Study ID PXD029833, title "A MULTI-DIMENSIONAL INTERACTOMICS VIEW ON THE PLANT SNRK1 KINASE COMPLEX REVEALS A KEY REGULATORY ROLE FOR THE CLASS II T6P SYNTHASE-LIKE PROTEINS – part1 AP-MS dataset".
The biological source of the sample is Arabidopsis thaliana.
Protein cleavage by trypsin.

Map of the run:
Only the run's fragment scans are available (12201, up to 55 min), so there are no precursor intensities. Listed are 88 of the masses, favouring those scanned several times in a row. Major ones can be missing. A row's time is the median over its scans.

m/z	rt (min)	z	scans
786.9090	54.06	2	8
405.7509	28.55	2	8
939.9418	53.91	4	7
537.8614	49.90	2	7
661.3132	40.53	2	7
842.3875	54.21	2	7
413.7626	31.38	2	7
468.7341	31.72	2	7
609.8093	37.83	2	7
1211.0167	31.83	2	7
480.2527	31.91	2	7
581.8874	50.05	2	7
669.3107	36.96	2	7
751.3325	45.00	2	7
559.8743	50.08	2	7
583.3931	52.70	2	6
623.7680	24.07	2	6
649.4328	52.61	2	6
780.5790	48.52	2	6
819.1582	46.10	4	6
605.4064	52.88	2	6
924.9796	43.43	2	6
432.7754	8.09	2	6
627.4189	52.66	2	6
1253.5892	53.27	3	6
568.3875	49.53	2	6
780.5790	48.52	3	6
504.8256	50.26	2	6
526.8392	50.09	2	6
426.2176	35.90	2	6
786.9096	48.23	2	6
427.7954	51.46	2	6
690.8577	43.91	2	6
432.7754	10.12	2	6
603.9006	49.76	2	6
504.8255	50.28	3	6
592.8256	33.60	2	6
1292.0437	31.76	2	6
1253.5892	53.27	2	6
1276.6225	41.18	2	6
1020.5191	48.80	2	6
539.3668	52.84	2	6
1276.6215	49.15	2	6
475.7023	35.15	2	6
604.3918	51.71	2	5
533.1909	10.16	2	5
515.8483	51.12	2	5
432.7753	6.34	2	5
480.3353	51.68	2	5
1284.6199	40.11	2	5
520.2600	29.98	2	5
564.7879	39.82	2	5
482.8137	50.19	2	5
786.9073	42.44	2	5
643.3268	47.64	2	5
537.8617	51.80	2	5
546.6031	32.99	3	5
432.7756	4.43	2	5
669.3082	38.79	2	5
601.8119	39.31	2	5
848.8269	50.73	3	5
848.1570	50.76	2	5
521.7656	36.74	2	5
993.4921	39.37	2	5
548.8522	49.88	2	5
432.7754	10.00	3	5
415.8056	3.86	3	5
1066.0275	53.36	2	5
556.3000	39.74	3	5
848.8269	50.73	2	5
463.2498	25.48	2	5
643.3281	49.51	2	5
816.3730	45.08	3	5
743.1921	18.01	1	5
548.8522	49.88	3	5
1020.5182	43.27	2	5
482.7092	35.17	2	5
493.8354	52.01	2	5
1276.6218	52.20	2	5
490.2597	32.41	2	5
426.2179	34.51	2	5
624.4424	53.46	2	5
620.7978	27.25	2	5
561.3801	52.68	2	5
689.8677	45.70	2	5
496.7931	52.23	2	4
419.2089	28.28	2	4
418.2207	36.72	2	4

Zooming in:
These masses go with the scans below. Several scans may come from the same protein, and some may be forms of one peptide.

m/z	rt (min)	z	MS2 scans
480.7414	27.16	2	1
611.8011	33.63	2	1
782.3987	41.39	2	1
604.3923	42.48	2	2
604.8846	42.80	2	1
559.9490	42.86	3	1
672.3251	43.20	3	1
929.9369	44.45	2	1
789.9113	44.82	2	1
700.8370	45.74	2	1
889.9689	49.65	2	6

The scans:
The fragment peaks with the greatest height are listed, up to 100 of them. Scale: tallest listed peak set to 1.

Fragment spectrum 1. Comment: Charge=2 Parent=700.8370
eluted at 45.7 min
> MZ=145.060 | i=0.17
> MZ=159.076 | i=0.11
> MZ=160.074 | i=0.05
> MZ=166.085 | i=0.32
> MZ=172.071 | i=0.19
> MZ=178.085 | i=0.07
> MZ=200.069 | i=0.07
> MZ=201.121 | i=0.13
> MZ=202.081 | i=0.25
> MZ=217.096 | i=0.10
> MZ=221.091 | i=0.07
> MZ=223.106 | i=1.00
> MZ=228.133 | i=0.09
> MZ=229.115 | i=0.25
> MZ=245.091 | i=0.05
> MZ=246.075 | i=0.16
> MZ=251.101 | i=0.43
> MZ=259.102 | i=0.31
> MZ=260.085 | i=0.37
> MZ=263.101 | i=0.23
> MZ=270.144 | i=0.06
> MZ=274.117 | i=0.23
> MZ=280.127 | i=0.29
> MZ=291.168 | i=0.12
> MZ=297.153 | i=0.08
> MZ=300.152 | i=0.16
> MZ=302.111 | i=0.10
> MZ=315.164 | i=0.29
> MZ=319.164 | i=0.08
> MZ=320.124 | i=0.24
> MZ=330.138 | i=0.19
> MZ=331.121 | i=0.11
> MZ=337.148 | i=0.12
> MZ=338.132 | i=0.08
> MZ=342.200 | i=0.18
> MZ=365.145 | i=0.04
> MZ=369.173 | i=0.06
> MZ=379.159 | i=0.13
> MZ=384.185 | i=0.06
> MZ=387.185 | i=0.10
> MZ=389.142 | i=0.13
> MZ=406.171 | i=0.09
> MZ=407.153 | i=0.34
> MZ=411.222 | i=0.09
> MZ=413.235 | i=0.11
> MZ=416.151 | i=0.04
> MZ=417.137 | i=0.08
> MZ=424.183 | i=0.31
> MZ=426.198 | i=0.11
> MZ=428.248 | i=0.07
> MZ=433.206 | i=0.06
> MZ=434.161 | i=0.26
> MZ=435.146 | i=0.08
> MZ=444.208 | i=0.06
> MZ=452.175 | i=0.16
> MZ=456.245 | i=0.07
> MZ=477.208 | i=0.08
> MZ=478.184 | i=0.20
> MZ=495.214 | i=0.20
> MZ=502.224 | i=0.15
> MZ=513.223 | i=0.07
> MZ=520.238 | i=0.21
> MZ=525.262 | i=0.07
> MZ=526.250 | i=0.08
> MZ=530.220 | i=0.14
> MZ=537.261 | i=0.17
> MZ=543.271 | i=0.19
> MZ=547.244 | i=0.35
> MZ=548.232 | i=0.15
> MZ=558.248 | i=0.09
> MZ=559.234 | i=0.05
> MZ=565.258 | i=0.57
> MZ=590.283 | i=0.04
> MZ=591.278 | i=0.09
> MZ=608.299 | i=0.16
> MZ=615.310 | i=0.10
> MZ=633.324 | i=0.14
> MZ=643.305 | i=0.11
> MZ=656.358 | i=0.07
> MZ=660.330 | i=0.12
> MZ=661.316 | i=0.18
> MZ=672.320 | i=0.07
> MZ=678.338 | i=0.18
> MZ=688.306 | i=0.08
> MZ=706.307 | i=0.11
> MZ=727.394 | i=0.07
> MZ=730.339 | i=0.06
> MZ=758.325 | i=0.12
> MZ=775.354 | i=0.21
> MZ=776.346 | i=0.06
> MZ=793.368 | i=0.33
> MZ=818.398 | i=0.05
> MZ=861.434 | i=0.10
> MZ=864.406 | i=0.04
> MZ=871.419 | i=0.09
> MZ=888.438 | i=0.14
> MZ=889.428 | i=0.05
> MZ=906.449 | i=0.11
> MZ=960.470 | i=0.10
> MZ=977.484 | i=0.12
Fragment assignments: 166.085: y1; 280.127: y2; 337.148: y3; 424.183: y4; 495.214: y5; 608.299: y6; 251.101: b2; 338.132: b3; 452.175: b4; 565.258: b5; 678.338: b6; 793.368: b7; 906.449: b8; 977.484: b9; 263.101: y2-NH3; 406.171: y4-H2O; 407.153: y4-NH3; 477.208: y5-H2O; 478.184: y5-NH3; 590.283: y6-H2O; 591.278: y6-NH3; 706.307: y7-NH3; 818.398: y8-H2O; 320.124: b3-H2O; 434.161: b4-H2O; 435.146: b4-NH3; 547.244: b5-H2O; 548.232: b5-NH3; 660.330: b6-H2O; 661.316: b6-NH3; 775.354: b7-H2O; 776.346: b7-NH3; 888.438: b8-H2O; 889.428: b8-NH3; 960.470: b9-NH3; 223.106: a2; 537.261: a5; 145.060: int(SG); 159.076: int(AS); 172.071: int(GN); 201.121: int(LD-CO); 202.081: int(SN); 228.133: int(NL); 229.115: int(LD); 259.102: int(SGN); 297.153: int(SNL-H2O); 300.152: int(DLA); 315.164: int(SNL); 330.138: int(ASGN); 342.200: int(LLD); 365.145: int(YSN); 387.185: int(DLAS); 413.235: int(LDLA); 428.248: int(SNLL); 456.245: int(NLLD)
Likeliest peptide: SYSNLLDLASGNF
Confidence: near certain
Source protein: Alpha,alpha-trehalose-phosphate synthase [UDP-forming] 5 (TPS5, O23617)

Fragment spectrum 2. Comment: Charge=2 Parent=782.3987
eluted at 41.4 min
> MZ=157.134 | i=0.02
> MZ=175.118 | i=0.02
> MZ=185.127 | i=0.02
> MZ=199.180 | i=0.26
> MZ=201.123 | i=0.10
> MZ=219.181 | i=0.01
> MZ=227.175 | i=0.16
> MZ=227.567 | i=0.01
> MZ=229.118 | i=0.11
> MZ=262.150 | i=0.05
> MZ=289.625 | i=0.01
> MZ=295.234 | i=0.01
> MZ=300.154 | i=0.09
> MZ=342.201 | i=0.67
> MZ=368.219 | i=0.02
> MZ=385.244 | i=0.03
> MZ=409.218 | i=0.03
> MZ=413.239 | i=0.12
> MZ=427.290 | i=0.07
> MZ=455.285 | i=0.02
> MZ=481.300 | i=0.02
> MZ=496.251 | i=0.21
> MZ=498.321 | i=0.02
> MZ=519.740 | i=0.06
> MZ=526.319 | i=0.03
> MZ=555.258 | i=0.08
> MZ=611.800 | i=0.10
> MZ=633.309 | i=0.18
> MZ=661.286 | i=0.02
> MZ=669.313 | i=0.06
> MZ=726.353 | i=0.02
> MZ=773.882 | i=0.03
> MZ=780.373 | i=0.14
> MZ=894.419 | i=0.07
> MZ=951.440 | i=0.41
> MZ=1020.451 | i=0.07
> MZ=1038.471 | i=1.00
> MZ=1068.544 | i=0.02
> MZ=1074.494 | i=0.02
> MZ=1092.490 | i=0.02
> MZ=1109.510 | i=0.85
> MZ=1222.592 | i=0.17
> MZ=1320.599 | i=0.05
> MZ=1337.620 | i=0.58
Fragment assignments: 175.118: y1; 262.150: y2; 409.218: y3; 496.251: y4; 633.309: y5; 780.373: y6; 894.419: y7; 951.440: y8; 1038.471: y9; 519.740: y9++; 1109.510: y10; 555.258: y10++; 1222.592: y11; 611.800: y11++; 1337.620: y12; 669.313: y12++; 227.175: b2; 342.201: b3; 455.285: b4; 526.319: b5; 1068.544: b10; 1092.490: y10-NH3; 1320.599: y12-NH3; 199.180: a2; 427.290: a4; 773.882: prec-NH3++; 157.134: int(LA-CO); 185.127: int(LA); 201.123: int(LD-CO); 229.118: int(LD); 300.154: int(DLA); 413.239: int(LDLA)
Likeliest peptide: LLDLASGNFHSFSR
Confidence: near certain
Source protein: Alpha,alpha-trehalose-phosphate synthase [UDP-forming] 5 (TPS5, O23617)

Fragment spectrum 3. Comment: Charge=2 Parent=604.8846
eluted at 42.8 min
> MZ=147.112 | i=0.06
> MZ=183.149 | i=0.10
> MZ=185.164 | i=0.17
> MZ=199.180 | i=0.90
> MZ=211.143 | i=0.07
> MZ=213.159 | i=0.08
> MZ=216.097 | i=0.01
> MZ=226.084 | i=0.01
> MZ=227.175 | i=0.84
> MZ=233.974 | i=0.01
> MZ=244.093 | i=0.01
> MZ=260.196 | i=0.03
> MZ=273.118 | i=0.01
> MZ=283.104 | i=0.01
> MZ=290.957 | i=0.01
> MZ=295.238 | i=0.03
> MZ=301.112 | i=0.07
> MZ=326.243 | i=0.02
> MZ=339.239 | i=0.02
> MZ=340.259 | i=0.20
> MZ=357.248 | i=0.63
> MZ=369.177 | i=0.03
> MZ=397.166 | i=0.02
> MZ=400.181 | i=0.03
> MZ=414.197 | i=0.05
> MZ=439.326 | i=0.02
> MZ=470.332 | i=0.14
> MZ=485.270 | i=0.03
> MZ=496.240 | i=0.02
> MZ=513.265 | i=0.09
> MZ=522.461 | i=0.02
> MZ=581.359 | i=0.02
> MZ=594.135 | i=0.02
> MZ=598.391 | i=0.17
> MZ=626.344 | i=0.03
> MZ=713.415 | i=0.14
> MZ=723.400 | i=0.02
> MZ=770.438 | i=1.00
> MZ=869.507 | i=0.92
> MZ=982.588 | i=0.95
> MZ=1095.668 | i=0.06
Fragment assignments: 147.112: y1; 260.196: y2; 357.248: y3; 470.332: y4; 598.391: y5; 713.415: y6; 770.438: y7; 869.507: y8; 982.588: y9; 1095.668: y10; 227.175: b2; 340.259: b3; 439.326: b4; 339.239: y3-H2O; 581.359: y5-NH3; 199.180: a2; 183.149: int(LP-CO); 185.164: int(IV-CO); 211.143: int(LP); 213.159: int(IV); 216.097: int(N[Deamidated]Q-CO); 244.093: int(N[Deamidated]Q); 301.112: int(GN[Deamidated]Q); 326.243: int(IIV); 400.181: int(VGN[Deamidated]Q); 414.197: int(GN[Deamidated]QL)
Likeliest peptide: IIIVGN[Deamidated]QLPIK
Confidence: near certain
Source protein: Alpha,alpha-trehalose-phosphate synthase [UDP-forming] 5 (TPS5, O23617)

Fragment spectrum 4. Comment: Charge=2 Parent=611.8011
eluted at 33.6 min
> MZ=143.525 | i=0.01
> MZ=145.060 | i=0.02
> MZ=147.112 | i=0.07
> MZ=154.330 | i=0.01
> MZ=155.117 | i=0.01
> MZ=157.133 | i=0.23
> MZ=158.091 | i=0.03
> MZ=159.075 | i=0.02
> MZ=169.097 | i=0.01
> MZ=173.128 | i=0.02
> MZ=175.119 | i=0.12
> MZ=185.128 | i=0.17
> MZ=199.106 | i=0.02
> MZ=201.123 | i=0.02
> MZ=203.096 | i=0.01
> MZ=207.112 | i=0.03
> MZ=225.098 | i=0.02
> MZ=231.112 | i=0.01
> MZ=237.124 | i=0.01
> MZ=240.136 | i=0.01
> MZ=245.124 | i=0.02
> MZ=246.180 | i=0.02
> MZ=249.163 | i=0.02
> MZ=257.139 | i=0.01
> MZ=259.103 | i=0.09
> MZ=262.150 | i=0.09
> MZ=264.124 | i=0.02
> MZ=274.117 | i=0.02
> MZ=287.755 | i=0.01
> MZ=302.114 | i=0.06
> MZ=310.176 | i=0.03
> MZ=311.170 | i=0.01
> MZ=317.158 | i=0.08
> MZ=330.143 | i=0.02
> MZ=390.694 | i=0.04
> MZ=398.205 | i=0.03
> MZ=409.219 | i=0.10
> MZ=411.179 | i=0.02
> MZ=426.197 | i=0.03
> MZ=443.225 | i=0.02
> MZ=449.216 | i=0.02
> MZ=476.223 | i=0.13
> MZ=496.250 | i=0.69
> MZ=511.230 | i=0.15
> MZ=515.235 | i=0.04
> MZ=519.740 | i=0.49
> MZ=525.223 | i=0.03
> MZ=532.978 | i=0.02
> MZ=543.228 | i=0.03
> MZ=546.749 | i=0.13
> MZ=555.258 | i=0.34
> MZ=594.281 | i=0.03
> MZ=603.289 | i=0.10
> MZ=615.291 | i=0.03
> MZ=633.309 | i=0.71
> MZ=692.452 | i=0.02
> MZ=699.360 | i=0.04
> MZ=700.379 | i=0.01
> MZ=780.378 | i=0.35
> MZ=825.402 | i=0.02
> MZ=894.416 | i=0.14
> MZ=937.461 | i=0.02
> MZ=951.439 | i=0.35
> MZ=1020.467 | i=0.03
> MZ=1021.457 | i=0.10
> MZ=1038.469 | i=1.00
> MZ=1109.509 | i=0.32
Compared with scan 2, the neutral mass is about 341.20 Da lighter. The peaks in common include that scan's y5, y6, y7, y8, y9, y9++, y10 and y10++. Shifted by that mass: scan 2's b5 to 185.128 (b2 here).
Fragment assignments: 175.119: y1; 262.150: y2; 409.219: y3; 496.250: y4; 633.309: y5; 317.158: y5++; 780.378: y6; 390.694: y6++; 894.416: y7; 951.439: y8; 476.223: y8++; 1038.469: y9; 519.740: y9++; 1109.509: y10; 555.258: y10++; 185.128: b2; 443.225: b5; 158.091: y1-NH3; 245.124: y2-NH3; 1020.467: y9-H2O; 511.230: y9-NH3++; 546.749: y10-NH3++; 311.170: b4-H2O; 426.197: b5-NH3; 157.133: a2; 603.289: prec-NH3++; 145.060: int(SG); 159.075: int(AS); 225.098: int(HS); 259.103: int(SGN); 330.143: int(ASGN)
Likeliest peptide: LASGNFHSFSR
Confidence: near certain
Source protein: Alpha,alpha-trehalose-phosphate synthase [UDP-forming] 5 (TPS5, O23617)

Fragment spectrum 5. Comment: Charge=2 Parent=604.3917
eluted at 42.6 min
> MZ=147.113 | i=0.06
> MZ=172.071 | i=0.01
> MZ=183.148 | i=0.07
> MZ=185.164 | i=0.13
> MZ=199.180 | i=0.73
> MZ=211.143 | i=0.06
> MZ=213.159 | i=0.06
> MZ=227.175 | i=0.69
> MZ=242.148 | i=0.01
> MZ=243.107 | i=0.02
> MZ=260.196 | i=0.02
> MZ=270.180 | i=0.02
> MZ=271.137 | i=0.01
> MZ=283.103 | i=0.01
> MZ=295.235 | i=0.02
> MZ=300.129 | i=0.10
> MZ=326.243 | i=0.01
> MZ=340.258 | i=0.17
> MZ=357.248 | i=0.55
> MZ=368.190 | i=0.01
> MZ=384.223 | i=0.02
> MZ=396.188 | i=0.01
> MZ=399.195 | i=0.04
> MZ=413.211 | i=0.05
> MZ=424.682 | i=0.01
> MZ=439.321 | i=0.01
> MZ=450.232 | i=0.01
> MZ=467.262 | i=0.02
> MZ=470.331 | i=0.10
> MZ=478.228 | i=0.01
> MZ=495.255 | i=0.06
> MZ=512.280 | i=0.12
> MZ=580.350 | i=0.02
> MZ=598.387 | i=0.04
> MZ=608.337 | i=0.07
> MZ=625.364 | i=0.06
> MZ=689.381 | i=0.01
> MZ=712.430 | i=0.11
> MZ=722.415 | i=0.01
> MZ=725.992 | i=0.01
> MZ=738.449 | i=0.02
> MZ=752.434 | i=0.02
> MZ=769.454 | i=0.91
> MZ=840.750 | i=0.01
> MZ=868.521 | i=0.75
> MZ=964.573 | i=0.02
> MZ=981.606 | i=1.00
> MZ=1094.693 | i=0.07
Compared with scan 3, this peptide measures about 0.99 Da lighter. Recurring here: scan 3's b2, b3, y1, y2, y3, y4 and y5. Shifted by that mass: scan 3's y6 to 712.430, y7 to 769.454, y8 to 868.521, y9 to 981.606, y10 to 1094.693.
Fragment assignments: 147.113: y1; 260.196: y2; 357.248: y3; 470.331: y4; 598.387: y5; 712.430: y6; 769.454: y7; 868.521: y8; 981.606: y9; 1094.693: y10; 227.175: b2; 340.258: b3; 738.449: b7; 752.434: y7-NH3; 964.573: y9-NH3; 199.180: a2; 172.071: int(GN); 183.148: int(LP-CO); 185.164: int(IV-CO); 211.143: int(LP); 213.159: int(IV); 242.148: int(QL); 243.107: int(NQ); 270.180: int(IVG); 271.137: int(VGN); 300.129: int(GNQ); 326.243: int(IIV); 384.223: int(IVGN); 399.195: int(VGNQ); 413.211: int(GNQL)
Likeliest peptide: IIIVGNQLPIK
Confidence: near certain
Source protein: Alpha,alpha-trehalose-phosphate synthase [UDP-forming] 5 (TPS5, O23617)

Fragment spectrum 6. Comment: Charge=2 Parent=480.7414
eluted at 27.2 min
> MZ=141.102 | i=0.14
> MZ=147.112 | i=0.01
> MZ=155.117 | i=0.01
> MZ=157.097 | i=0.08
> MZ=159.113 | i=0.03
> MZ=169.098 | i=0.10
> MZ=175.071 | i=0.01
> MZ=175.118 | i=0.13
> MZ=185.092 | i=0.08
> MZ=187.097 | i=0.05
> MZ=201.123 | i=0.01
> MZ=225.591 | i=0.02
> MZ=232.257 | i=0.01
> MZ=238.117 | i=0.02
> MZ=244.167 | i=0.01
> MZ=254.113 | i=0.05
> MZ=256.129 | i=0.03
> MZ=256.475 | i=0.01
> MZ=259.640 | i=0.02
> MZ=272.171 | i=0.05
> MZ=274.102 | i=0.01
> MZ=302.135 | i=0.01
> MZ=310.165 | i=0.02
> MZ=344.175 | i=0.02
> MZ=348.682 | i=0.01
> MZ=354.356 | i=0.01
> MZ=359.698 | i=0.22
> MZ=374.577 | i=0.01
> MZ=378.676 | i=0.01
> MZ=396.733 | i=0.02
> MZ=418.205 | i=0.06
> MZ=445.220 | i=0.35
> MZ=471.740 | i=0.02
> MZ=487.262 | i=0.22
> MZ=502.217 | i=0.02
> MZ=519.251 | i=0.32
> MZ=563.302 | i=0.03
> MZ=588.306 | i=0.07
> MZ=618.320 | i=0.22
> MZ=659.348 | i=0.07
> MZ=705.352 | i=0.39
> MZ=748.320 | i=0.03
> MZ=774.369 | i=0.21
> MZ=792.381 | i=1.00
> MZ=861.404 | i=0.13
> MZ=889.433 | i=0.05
Fragment assignments: 175.118: y1; 418.205: y3; 519.251: y4; 618.320: y5; 705.352: y6; 792.381: y7; 889.433: y8; 445.220: y8++; 169.098: b2; 256.129: b3; 344.175: y6-H2O++; 774.369: y7-H2O; 238.117: b3-H2O; 141.102: a2; 471.740: prec-H2O++; 157.097: int(PS-CO); 175.071: int(SS); 185.092: int(PS); 201.123: int(VT)
Likeliest peptide: APSSVTQDR
Confidence: near certain
Source protein: Alpha,alpha-trehalose-phosphate synthase [UDP-forming] 5 (TPS5, O23617)

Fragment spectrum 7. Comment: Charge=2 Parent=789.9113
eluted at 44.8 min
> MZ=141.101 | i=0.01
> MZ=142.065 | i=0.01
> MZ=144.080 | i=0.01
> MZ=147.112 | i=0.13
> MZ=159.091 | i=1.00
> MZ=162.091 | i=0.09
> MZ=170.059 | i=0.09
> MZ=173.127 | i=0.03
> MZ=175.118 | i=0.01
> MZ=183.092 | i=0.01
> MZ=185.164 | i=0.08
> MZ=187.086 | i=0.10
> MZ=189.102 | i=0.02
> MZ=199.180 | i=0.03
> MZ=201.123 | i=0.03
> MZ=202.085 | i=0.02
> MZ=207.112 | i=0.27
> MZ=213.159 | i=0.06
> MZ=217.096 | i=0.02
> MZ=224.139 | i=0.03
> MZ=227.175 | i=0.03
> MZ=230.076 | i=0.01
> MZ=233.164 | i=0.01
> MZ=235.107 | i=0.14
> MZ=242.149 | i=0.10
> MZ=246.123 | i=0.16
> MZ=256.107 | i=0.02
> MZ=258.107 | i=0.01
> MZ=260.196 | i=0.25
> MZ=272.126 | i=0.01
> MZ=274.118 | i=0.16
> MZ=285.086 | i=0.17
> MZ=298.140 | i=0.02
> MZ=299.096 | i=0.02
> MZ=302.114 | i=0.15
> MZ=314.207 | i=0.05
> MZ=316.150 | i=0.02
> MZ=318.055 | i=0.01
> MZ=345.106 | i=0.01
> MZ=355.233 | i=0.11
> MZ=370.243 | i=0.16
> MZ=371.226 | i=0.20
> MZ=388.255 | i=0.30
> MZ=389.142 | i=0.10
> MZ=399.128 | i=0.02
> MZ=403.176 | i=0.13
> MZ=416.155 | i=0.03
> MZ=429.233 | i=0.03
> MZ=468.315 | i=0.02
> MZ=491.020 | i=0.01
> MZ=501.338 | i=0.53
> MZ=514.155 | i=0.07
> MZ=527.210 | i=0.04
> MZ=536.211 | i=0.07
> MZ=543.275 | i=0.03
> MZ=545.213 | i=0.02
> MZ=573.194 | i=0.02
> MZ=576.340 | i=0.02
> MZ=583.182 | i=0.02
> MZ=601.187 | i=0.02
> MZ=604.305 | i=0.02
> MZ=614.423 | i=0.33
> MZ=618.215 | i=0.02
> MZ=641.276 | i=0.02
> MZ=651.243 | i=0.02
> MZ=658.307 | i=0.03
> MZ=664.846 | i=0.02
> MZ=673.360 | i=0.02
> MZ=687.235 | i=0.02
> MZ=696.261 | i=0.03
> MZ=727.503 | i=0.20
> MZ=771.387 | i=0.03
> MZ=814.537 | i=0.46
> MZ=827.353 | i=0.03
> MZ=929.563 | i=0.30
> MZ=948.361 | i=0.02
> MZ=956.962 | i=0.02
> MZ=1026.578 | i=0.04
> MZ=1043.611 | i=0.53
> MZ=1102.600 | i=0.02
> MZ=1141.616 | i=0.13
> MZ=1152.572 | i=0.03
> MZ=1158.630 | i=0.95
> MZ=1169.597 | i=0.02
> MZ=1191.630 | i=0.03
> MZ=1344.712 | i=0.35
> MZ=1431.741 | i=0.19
Fragment assignments: 147.112: y1; 260.196: y2; 388.255: y3; 501.338: y4; 614.423: y5; 727.503: y6; 814.537: y7; 929.563: y8; 1043.611: y9; 1158.630: y10; 1344.712: y11; 1431.741: y12; 235.107: b2; 536.211: b4; 370.243: y3-H2O; 371.226: y3-NH3; 1026.578: y9-NH3; 1141.616: y10-NH3; 217.096: b2-H2O; 403.176: b3-H2O; 948.361: b8-NH3; 207.112: a2; 173.127: int(SL-CO); 199.180: int(LL-CO); 201.123: int(SL); 227.175: int(LL); 230.076: int(DN); 242.149: int(LQ); 246.123: int(SW-CO); 256.107: int(SW-H2O); 274.118: int(SW); 298.140: int(DSL-H2O); 302.114: int(WD); 314.207: int(SLL); 316.150: int(DSL); 345.106: int(DND); 355.233: int(LLQ); 389.142: int(SWD); 416.155: int(WDN); 429.233: int(DSLL); 468.315: int(LLLQ); 159.091: immonium W
Likeliest peptide: FSWDNDSLLLQLK
Confidence: near certain
Source protein: Alpha,alpha-trehalose-phosphate synthase [UDP-forming] 5 (TPS5, O23617)

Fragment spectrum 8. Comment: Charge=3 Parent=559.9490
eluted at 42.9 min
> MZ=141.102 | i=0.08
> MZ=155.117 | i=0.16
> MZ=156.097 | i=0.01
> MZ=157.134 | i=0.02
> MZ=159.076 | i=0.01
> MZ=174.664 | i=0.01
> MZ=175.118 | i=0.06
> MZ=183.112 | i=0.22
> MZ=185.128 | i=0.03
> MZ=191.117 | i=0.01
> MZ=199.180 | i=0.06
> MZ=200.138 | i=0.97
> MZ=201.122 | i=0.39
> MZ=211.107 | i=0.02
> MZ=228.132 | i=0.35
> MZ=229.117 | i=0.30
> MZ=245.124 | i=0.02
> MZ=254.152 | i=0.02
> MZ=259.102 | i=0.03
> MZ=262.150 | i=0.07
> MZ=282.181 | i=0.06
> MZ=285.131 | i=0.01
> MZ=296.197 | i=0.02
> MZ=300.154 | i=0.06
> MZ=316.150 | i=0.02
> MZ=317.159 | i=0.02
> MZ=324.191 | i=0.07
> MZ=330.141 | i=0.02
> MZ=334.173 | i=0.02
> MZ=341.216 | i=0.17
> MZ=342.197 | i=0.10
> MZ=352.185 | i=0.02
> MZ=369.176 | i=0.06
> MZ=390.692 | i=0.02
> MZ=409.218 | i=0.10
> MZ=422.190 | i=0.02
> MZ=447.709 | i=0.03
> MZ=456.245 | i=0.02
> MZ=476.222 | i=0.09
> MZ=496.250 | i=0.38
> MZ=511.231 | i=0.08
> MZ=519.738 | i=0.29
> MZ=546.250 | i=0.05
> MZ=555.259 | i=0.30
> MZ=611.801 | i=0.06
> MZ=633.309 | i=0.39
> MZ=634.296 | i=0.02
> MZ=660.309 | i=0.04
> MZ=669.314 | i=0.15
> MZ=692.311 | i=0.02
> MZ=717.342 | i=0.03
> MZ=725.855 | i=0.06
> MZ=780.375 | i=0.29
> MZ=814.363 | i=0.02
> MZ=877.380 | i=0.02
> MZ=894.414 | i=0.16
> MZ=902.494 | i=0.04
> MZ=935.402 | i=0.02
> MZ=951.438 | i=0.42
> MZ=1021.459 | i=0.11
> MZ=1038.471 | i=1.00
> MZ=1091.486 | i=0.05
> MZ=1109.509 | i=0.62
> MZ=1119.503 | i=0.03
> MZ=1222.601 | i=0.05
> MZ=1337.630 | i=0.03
Against scan 2, the neutral mass is about 114.04 Da heavier. Recurring here: scan 2's y9, y9++, y10, y10++, y11, y11++, y12 and y12++. Moved by the same mass: that scan's b2 to 341.216 (b3 here), b3 to 456.245 (b4 here).
Fragment assignments: 175.118: y1; 262.150: y2; 409.218: y3; 496.250: y4; 633.309: y5; 317.159: y5++; 780.375: y6; 390.692: y6++; 894.414: y7; 447.709: y7++; 951.438: y8; 476.222: y8++; 1038.471: y9; 519.738: y9++; 1109.509: y10; 555.259: y10++; 1222.601: y11; 611.801: y11++; 1337.630: y12; 669.314: y12++; 725.855: y13++; 228.132: b2; 341.216: b3; 456.245: b4; 245.124: y2-NH3; 877.380: y7-NH3; 511.231: y9-NH3++; 1091.486: y10-H2O; 546.250: y10-H2O++; 660.309: y12-H2O++; 717.342: y13-NH3++; 211.107: b2-NH3; 324.191: b3-NH3; 200.138: a2; 157.134: int(LA-CO); 159.076: int(AS); 185.128: int(LA); 201.122: int(LD-CO); 229.117: int(LD); 259.102: int(SGN); 285.131: int(FH); 300.154: int(DLA); 330.141: int(ASGN)
Likeliest peptide: NLLDLASGNFHSFSR
Confidence: near certain
Source protein: Alpha,alpha-trehalose-phosphate synthase [UDP-forming] 5 (TPS5, O23617)

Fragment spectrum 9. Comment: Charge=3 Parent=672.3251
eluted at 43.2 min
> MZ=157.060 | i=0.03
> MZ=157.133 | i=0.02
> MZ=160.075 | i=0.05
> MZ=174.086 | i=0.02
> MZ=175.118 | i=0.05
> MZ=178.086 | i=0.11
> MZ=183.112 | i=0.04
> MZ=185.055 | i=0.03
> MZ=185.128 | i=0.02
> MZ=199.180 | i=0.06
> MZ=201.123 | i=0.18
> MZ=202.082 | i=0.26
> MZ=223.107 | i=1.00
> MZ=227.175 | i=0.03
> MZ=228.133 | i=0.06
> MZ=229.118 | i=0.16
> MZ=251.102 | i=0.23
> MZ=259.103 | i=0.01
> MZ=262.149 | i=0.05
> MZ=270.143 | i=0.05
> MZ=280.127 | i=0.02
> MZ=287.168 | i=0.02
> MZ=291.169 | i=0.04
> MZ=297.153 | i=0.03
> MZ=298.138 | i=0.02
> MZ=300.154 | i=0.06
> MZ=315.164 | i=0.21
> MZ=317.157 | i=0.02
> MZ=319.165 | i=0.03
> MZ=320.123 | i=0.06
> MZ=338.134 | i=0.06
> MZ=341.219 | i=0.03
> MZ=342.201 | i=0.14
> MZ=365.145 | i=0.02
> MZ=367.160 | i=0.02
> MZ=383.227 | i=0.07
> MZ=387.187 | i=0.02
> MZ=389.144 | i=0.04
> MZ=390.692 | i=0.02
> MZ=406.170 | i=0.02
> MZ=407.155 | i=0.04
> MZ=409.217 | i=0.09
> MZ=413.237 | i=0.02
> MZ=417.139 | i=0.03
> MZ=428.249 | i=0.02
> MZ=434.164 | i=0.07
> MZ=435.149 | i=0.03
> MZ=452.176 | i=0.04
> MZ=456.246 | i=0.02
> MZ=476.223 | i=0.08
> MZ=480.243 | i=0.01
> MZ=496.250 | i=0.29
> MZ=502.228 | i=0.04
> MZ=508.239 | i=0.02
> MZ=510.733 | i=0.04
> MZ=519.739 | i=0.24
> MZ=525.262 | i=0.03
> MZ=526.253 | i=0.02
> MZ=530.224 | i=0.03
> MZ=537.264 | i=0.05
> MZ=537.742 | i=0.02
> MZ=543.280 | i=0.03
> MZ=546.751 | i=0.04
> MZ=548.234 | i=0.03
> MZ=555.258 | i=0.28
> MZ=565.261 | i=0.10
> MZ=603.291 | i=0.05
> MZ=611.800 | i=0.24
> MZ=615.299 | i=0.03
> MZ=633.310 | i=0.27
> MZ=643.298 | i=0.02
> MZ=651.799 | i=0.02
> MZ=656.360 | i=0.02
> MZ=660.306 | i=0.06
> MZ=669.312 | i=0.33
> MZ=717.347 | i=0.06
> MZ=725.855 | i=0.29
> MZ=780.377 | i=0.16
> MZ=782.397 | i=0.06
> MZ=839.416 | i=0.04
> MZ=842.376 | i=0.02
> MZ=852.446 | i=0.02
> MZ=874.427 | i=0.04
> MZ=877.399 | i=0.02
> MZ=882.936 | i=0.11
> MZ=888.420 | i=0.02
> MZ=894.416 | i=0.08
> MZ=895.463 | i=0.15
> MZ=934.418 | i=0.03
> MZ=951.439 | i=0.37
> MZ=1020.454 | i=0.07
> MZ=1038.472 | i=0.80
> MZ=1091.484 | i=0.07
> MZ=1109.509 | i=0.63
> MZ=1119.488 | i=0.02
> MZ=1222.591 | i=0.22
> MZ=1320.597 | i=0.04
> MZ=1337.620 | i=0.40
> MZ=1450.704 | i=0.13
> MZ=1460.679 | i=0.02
Relative to scan 8, the neutral mass is about 337.13 Da heavier. Recurring here: scan 8's y9++, y10, y10++, y11, y11++, y12, y12++ and y13++. Moved by the same mass: that scan's b2 to 565.261 (b5 here).
Fragment assignments: 175.118: y1; 262.149: y2; 409.217: y3; 496.250: y4; 633.310: y5; 317.157: y5++; 780.377: y6; 390.692: y6++; 894.416: y7; 951.439: y8; 476.223: y8++; 1038.472: y9; 519.739: y9++; 1109.509: y10; 555.258: y10++; 1222.591: y11; 611.800: y11++; 1337.620: y12; 669.312: y12++; 1450.704: y13; 725.855: y13++; 782.397: y14++; 839.416: y15++; 882.936: y16++; 251.102: b2; 338.134: b3; 452.176: b4; 565.261: b5; 615.299: y5-H2O; 934.418: y8-NH3; 1020.454: y9-H2O; 510.733: y9-H2O++; 603.291: y11-NH3++; 1320.597: y12-NH3; 660.306: y12-H2O++; 717.347: y13-NH3++; 874.427: y16-NH3++; 320.123: b3-H2O; 434.164: b4-H2O; 435.149: b4-NH3; 548.234: b5-NH3; 223.107: a2; 537.264: a5; 157.133: int(LA-CO); 174.086: int(SN-CO); 185.128: int(LA); 199.180: int(LL-CO); 201.123: int(LD-CO); 202.082: int(SN); 227.175: int(LL); 228.133: int(NL); 229.118: int(LD); 259.103: int(SGN); 297.153: int(SNL-H2O); 300.154: int(DLA); 315.164: int(SNL); 341.219: int(NLL); 342.201: int(LLD); 365.145: int(YSN); 387.187: int(DLAS); 406.170: int(SGNF); 413.237: int(LDLA); 428.249: int(SNLL); 456.246: int(NLLD)
Likeliest peptide: SYSNLLDLASGNFHSFSR
Confidence: near certain
Source protein: Alpha,alpha-trehalose-phosphate synthase [UDP-forming] 5 (TPS5, O23617)

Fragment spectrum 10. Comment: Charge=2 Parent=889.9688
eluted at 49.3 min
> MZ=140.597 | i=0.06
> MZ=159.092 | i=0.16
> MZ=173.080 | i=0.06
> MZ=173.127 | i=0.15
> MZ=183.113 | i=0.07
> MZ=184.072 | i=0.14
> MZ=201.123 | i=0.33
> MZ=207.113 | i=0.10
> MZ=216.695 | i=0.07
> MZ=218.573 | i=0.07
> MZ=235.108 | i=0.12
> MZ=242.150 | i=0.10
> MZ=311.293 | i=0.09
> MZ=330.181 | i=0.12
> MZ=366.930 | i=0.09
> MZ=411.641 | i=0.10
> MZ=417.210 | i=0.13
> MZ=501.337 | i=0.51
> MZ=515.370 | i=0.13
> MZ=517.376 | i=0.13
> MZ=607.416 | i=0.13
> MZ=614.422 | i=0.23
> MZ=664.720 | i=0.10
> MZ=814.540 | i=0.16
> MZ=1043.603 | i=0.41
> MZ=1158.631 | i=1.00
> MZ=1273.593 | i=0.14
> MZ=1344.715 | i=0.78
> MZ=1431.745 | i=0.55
Compared with scan 7, the neutral mass is about 200.12 Da heavier. The peaks in common include that scan's y4, y5, y7, y9, y10, y11 and y12.
Fragment assignments: 501.337: y4; 614.422: y5; 814.540: y7; 1043.603: y9; 1158.631: y10; 1344.715: y11; 1431.745: y12; 201.123: b2; 183.113: b2-H2O; 330.181: b3-H2O; 417.210: b4-H2O; 173.127: a2; 207.113: int(SF-CO); 235.108: int(SF); 242.150: int(LQ); 159.092: immonium W
Likeliest peptide: LSFSWDNDSLLLQLK
Confidence: near certain
Source protein: Alpha,alpha-trehalose-phosphate synthase [UDP-forming] 5 (TPS5, O23617)

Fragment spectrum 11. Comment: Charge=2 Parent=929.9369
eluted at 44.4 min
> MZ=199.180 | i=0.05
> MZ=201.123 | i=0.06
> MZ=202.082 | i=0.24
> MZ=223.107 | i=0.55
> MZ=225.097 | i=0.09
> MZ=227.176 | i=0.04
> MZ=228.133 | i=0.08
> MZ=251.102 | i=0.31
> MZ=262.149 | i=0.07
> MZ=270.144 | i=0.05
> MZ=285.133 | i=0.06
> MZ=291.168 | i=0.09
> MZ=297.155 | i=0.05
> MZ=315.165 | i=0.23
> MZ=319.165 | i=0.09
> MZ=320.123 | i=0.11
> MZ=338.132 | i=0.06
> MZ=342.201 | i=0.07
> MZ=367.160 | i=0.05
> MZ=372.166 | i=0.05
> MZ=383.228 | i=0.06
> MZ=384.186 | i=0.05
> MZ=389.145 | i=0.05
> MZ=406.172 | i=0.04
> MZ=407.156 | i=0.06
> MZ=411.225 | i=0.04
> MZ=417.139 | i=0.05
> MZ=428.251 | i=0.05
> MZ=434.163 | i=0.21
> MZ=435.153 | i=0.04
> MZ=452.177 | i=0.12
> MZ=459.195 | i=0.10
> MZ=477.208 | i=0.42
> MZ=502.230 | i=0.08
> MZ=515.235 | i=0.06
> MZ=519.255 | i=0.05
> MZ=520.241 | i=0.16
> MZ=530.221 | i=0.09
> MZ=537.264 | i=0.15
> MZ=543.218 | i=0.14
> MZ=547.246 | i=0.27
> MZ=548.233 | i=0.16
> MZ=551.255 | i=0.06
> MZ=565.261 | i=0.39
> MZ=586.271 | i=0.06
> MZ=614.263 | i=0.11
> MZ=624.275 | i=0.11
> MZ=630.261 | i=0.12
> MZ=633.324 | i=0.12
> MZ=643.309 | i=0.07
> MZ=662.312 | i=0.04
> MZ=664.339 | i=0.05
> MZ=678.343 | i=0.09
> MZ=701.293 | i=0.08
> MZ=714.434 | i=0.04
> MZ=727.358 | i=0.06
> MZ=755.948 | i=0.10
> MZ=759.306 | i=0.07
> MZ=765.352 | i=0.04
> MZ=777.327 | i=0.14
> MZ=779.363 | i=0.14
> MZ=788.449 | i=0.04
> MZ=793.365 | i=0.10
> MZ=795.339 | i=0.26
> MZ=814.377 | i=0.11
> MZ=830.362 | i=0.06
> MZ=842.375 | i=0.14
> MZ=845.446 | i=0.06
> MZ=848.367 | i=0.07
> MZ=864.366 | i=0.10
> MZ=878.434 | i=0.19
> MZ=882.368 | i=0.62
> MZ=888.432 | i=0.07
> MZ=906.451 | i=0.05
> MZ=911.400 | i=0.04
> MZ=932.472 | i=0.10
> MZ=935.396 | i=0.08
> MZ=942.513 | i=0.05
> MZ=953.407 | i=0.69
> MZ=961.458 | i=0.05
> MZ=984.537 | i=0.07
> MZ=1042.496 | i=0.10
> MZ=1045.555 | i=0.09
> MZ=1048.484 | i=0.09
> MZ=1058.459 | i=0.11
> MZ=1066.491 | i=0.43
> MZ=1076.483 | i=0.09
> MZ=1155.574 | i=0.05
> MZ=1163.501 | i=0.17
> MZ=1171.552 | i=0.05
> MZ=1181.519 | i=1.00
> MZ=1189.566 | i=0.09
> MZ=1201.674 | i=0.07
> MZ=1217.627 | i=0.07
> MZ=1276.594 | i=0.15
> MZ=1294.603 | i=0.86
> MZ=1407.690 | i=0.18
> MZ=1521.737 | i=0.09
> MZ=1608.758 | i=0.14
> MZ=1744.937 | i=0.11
Relative to scan 9, the neutral mass is about 156.09 Da lighter. The peaks in common include that scan's b2, b3, b4 and b5. Shifted by that mass: that scan's y5 to 477.208 (y4 here), y6 to 624.275 (y5 here), y8 to 795.339 (y7 here), y9 to 882.368 (y8 here), y10 to 953.407 (y9 here).
Fragment assignments: 477.208: y4; 624.275: y5; 795.339: y7; 882.368: y8; 953.407: y9; 1066.491: y10; 1181.519: y11; 1294.603: y12; 1407.690: y13; 1521.737: y14; 1608.758: y15; 251.102: b2; 338.132: b3; 452.177: b4; 565.261: b5; 678.343: b6; 793.365: b7; 906.451: b8; 459.195: y4-H2O; 777.327: y7-H2O; 864.366: y8-H2O; 935.396: y9-H2O; 1048.484: y10-H2O; 1163.501: y11-H2O; 1276.594: y12-H2O; 320.123: b3-H2O; 434.163: b4-H2O; 435.153: b4-NH3; 547.246: b5-H2O; 548.233: b5-NH3; 223.107: a2; 537.264: a5; 199.180: int(LL-CO); 202.082: int(SN); 225.097: int(HS); 227.176: int(LL); 228.133: int(NL); 285.133: int(FH); 297.155: int(SNL-H2O); 315.165: int(SNL); 342.201: int(LLD); 372.166: int(FHS); 406.172: int(SGNF); 428.251: int(SNLL)
Likeliest peptide: SYSNLLDLASGNFHSFS
Confidence: near certain
Source protein: Alpha,alpha-trehalose-phosphate synthase [UDP-forming] 5 (TPS5, O23617)

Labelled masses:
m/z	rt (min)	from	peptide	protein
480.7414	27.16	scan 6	APSSVTQDR	TPS5
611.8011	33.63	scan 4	LASGNFHSFSR	TPS5
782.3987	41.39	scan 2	LLDLASGNFHSFSR	TPS5
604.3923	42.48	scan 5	IIIVGNQLPIK	TPS5
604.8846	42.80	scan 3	IIIVGN[Deamidated]QLPIK	TPS5
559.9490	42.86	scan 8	NLLDLASGNFHSFSR	TPS5
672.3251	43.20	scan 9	SYSNLLDLASGNFHSFSR	TPS5
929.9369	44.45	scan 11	SYSNLLDLASGNFHSFS	TPS5
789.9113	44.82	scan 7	FSWDNDSLLLQLK	TPS5
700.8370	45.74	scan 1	SYSNLLDLASGNF	TPS5
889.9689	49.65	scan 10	LSFSWDNDSLLLQLK	TPS5

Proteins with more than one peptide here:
- Scans 1, 2, 3, 4, 5, 6, 7, 8, 9, 10 and 11: 10 peptides of Alpha,alpha-trehalose-phosphate synthase [UDP-forming] 5 (TPS5, O23617). These scans cover residues 5-22, 53-72 and 81-95 of its 862 residues.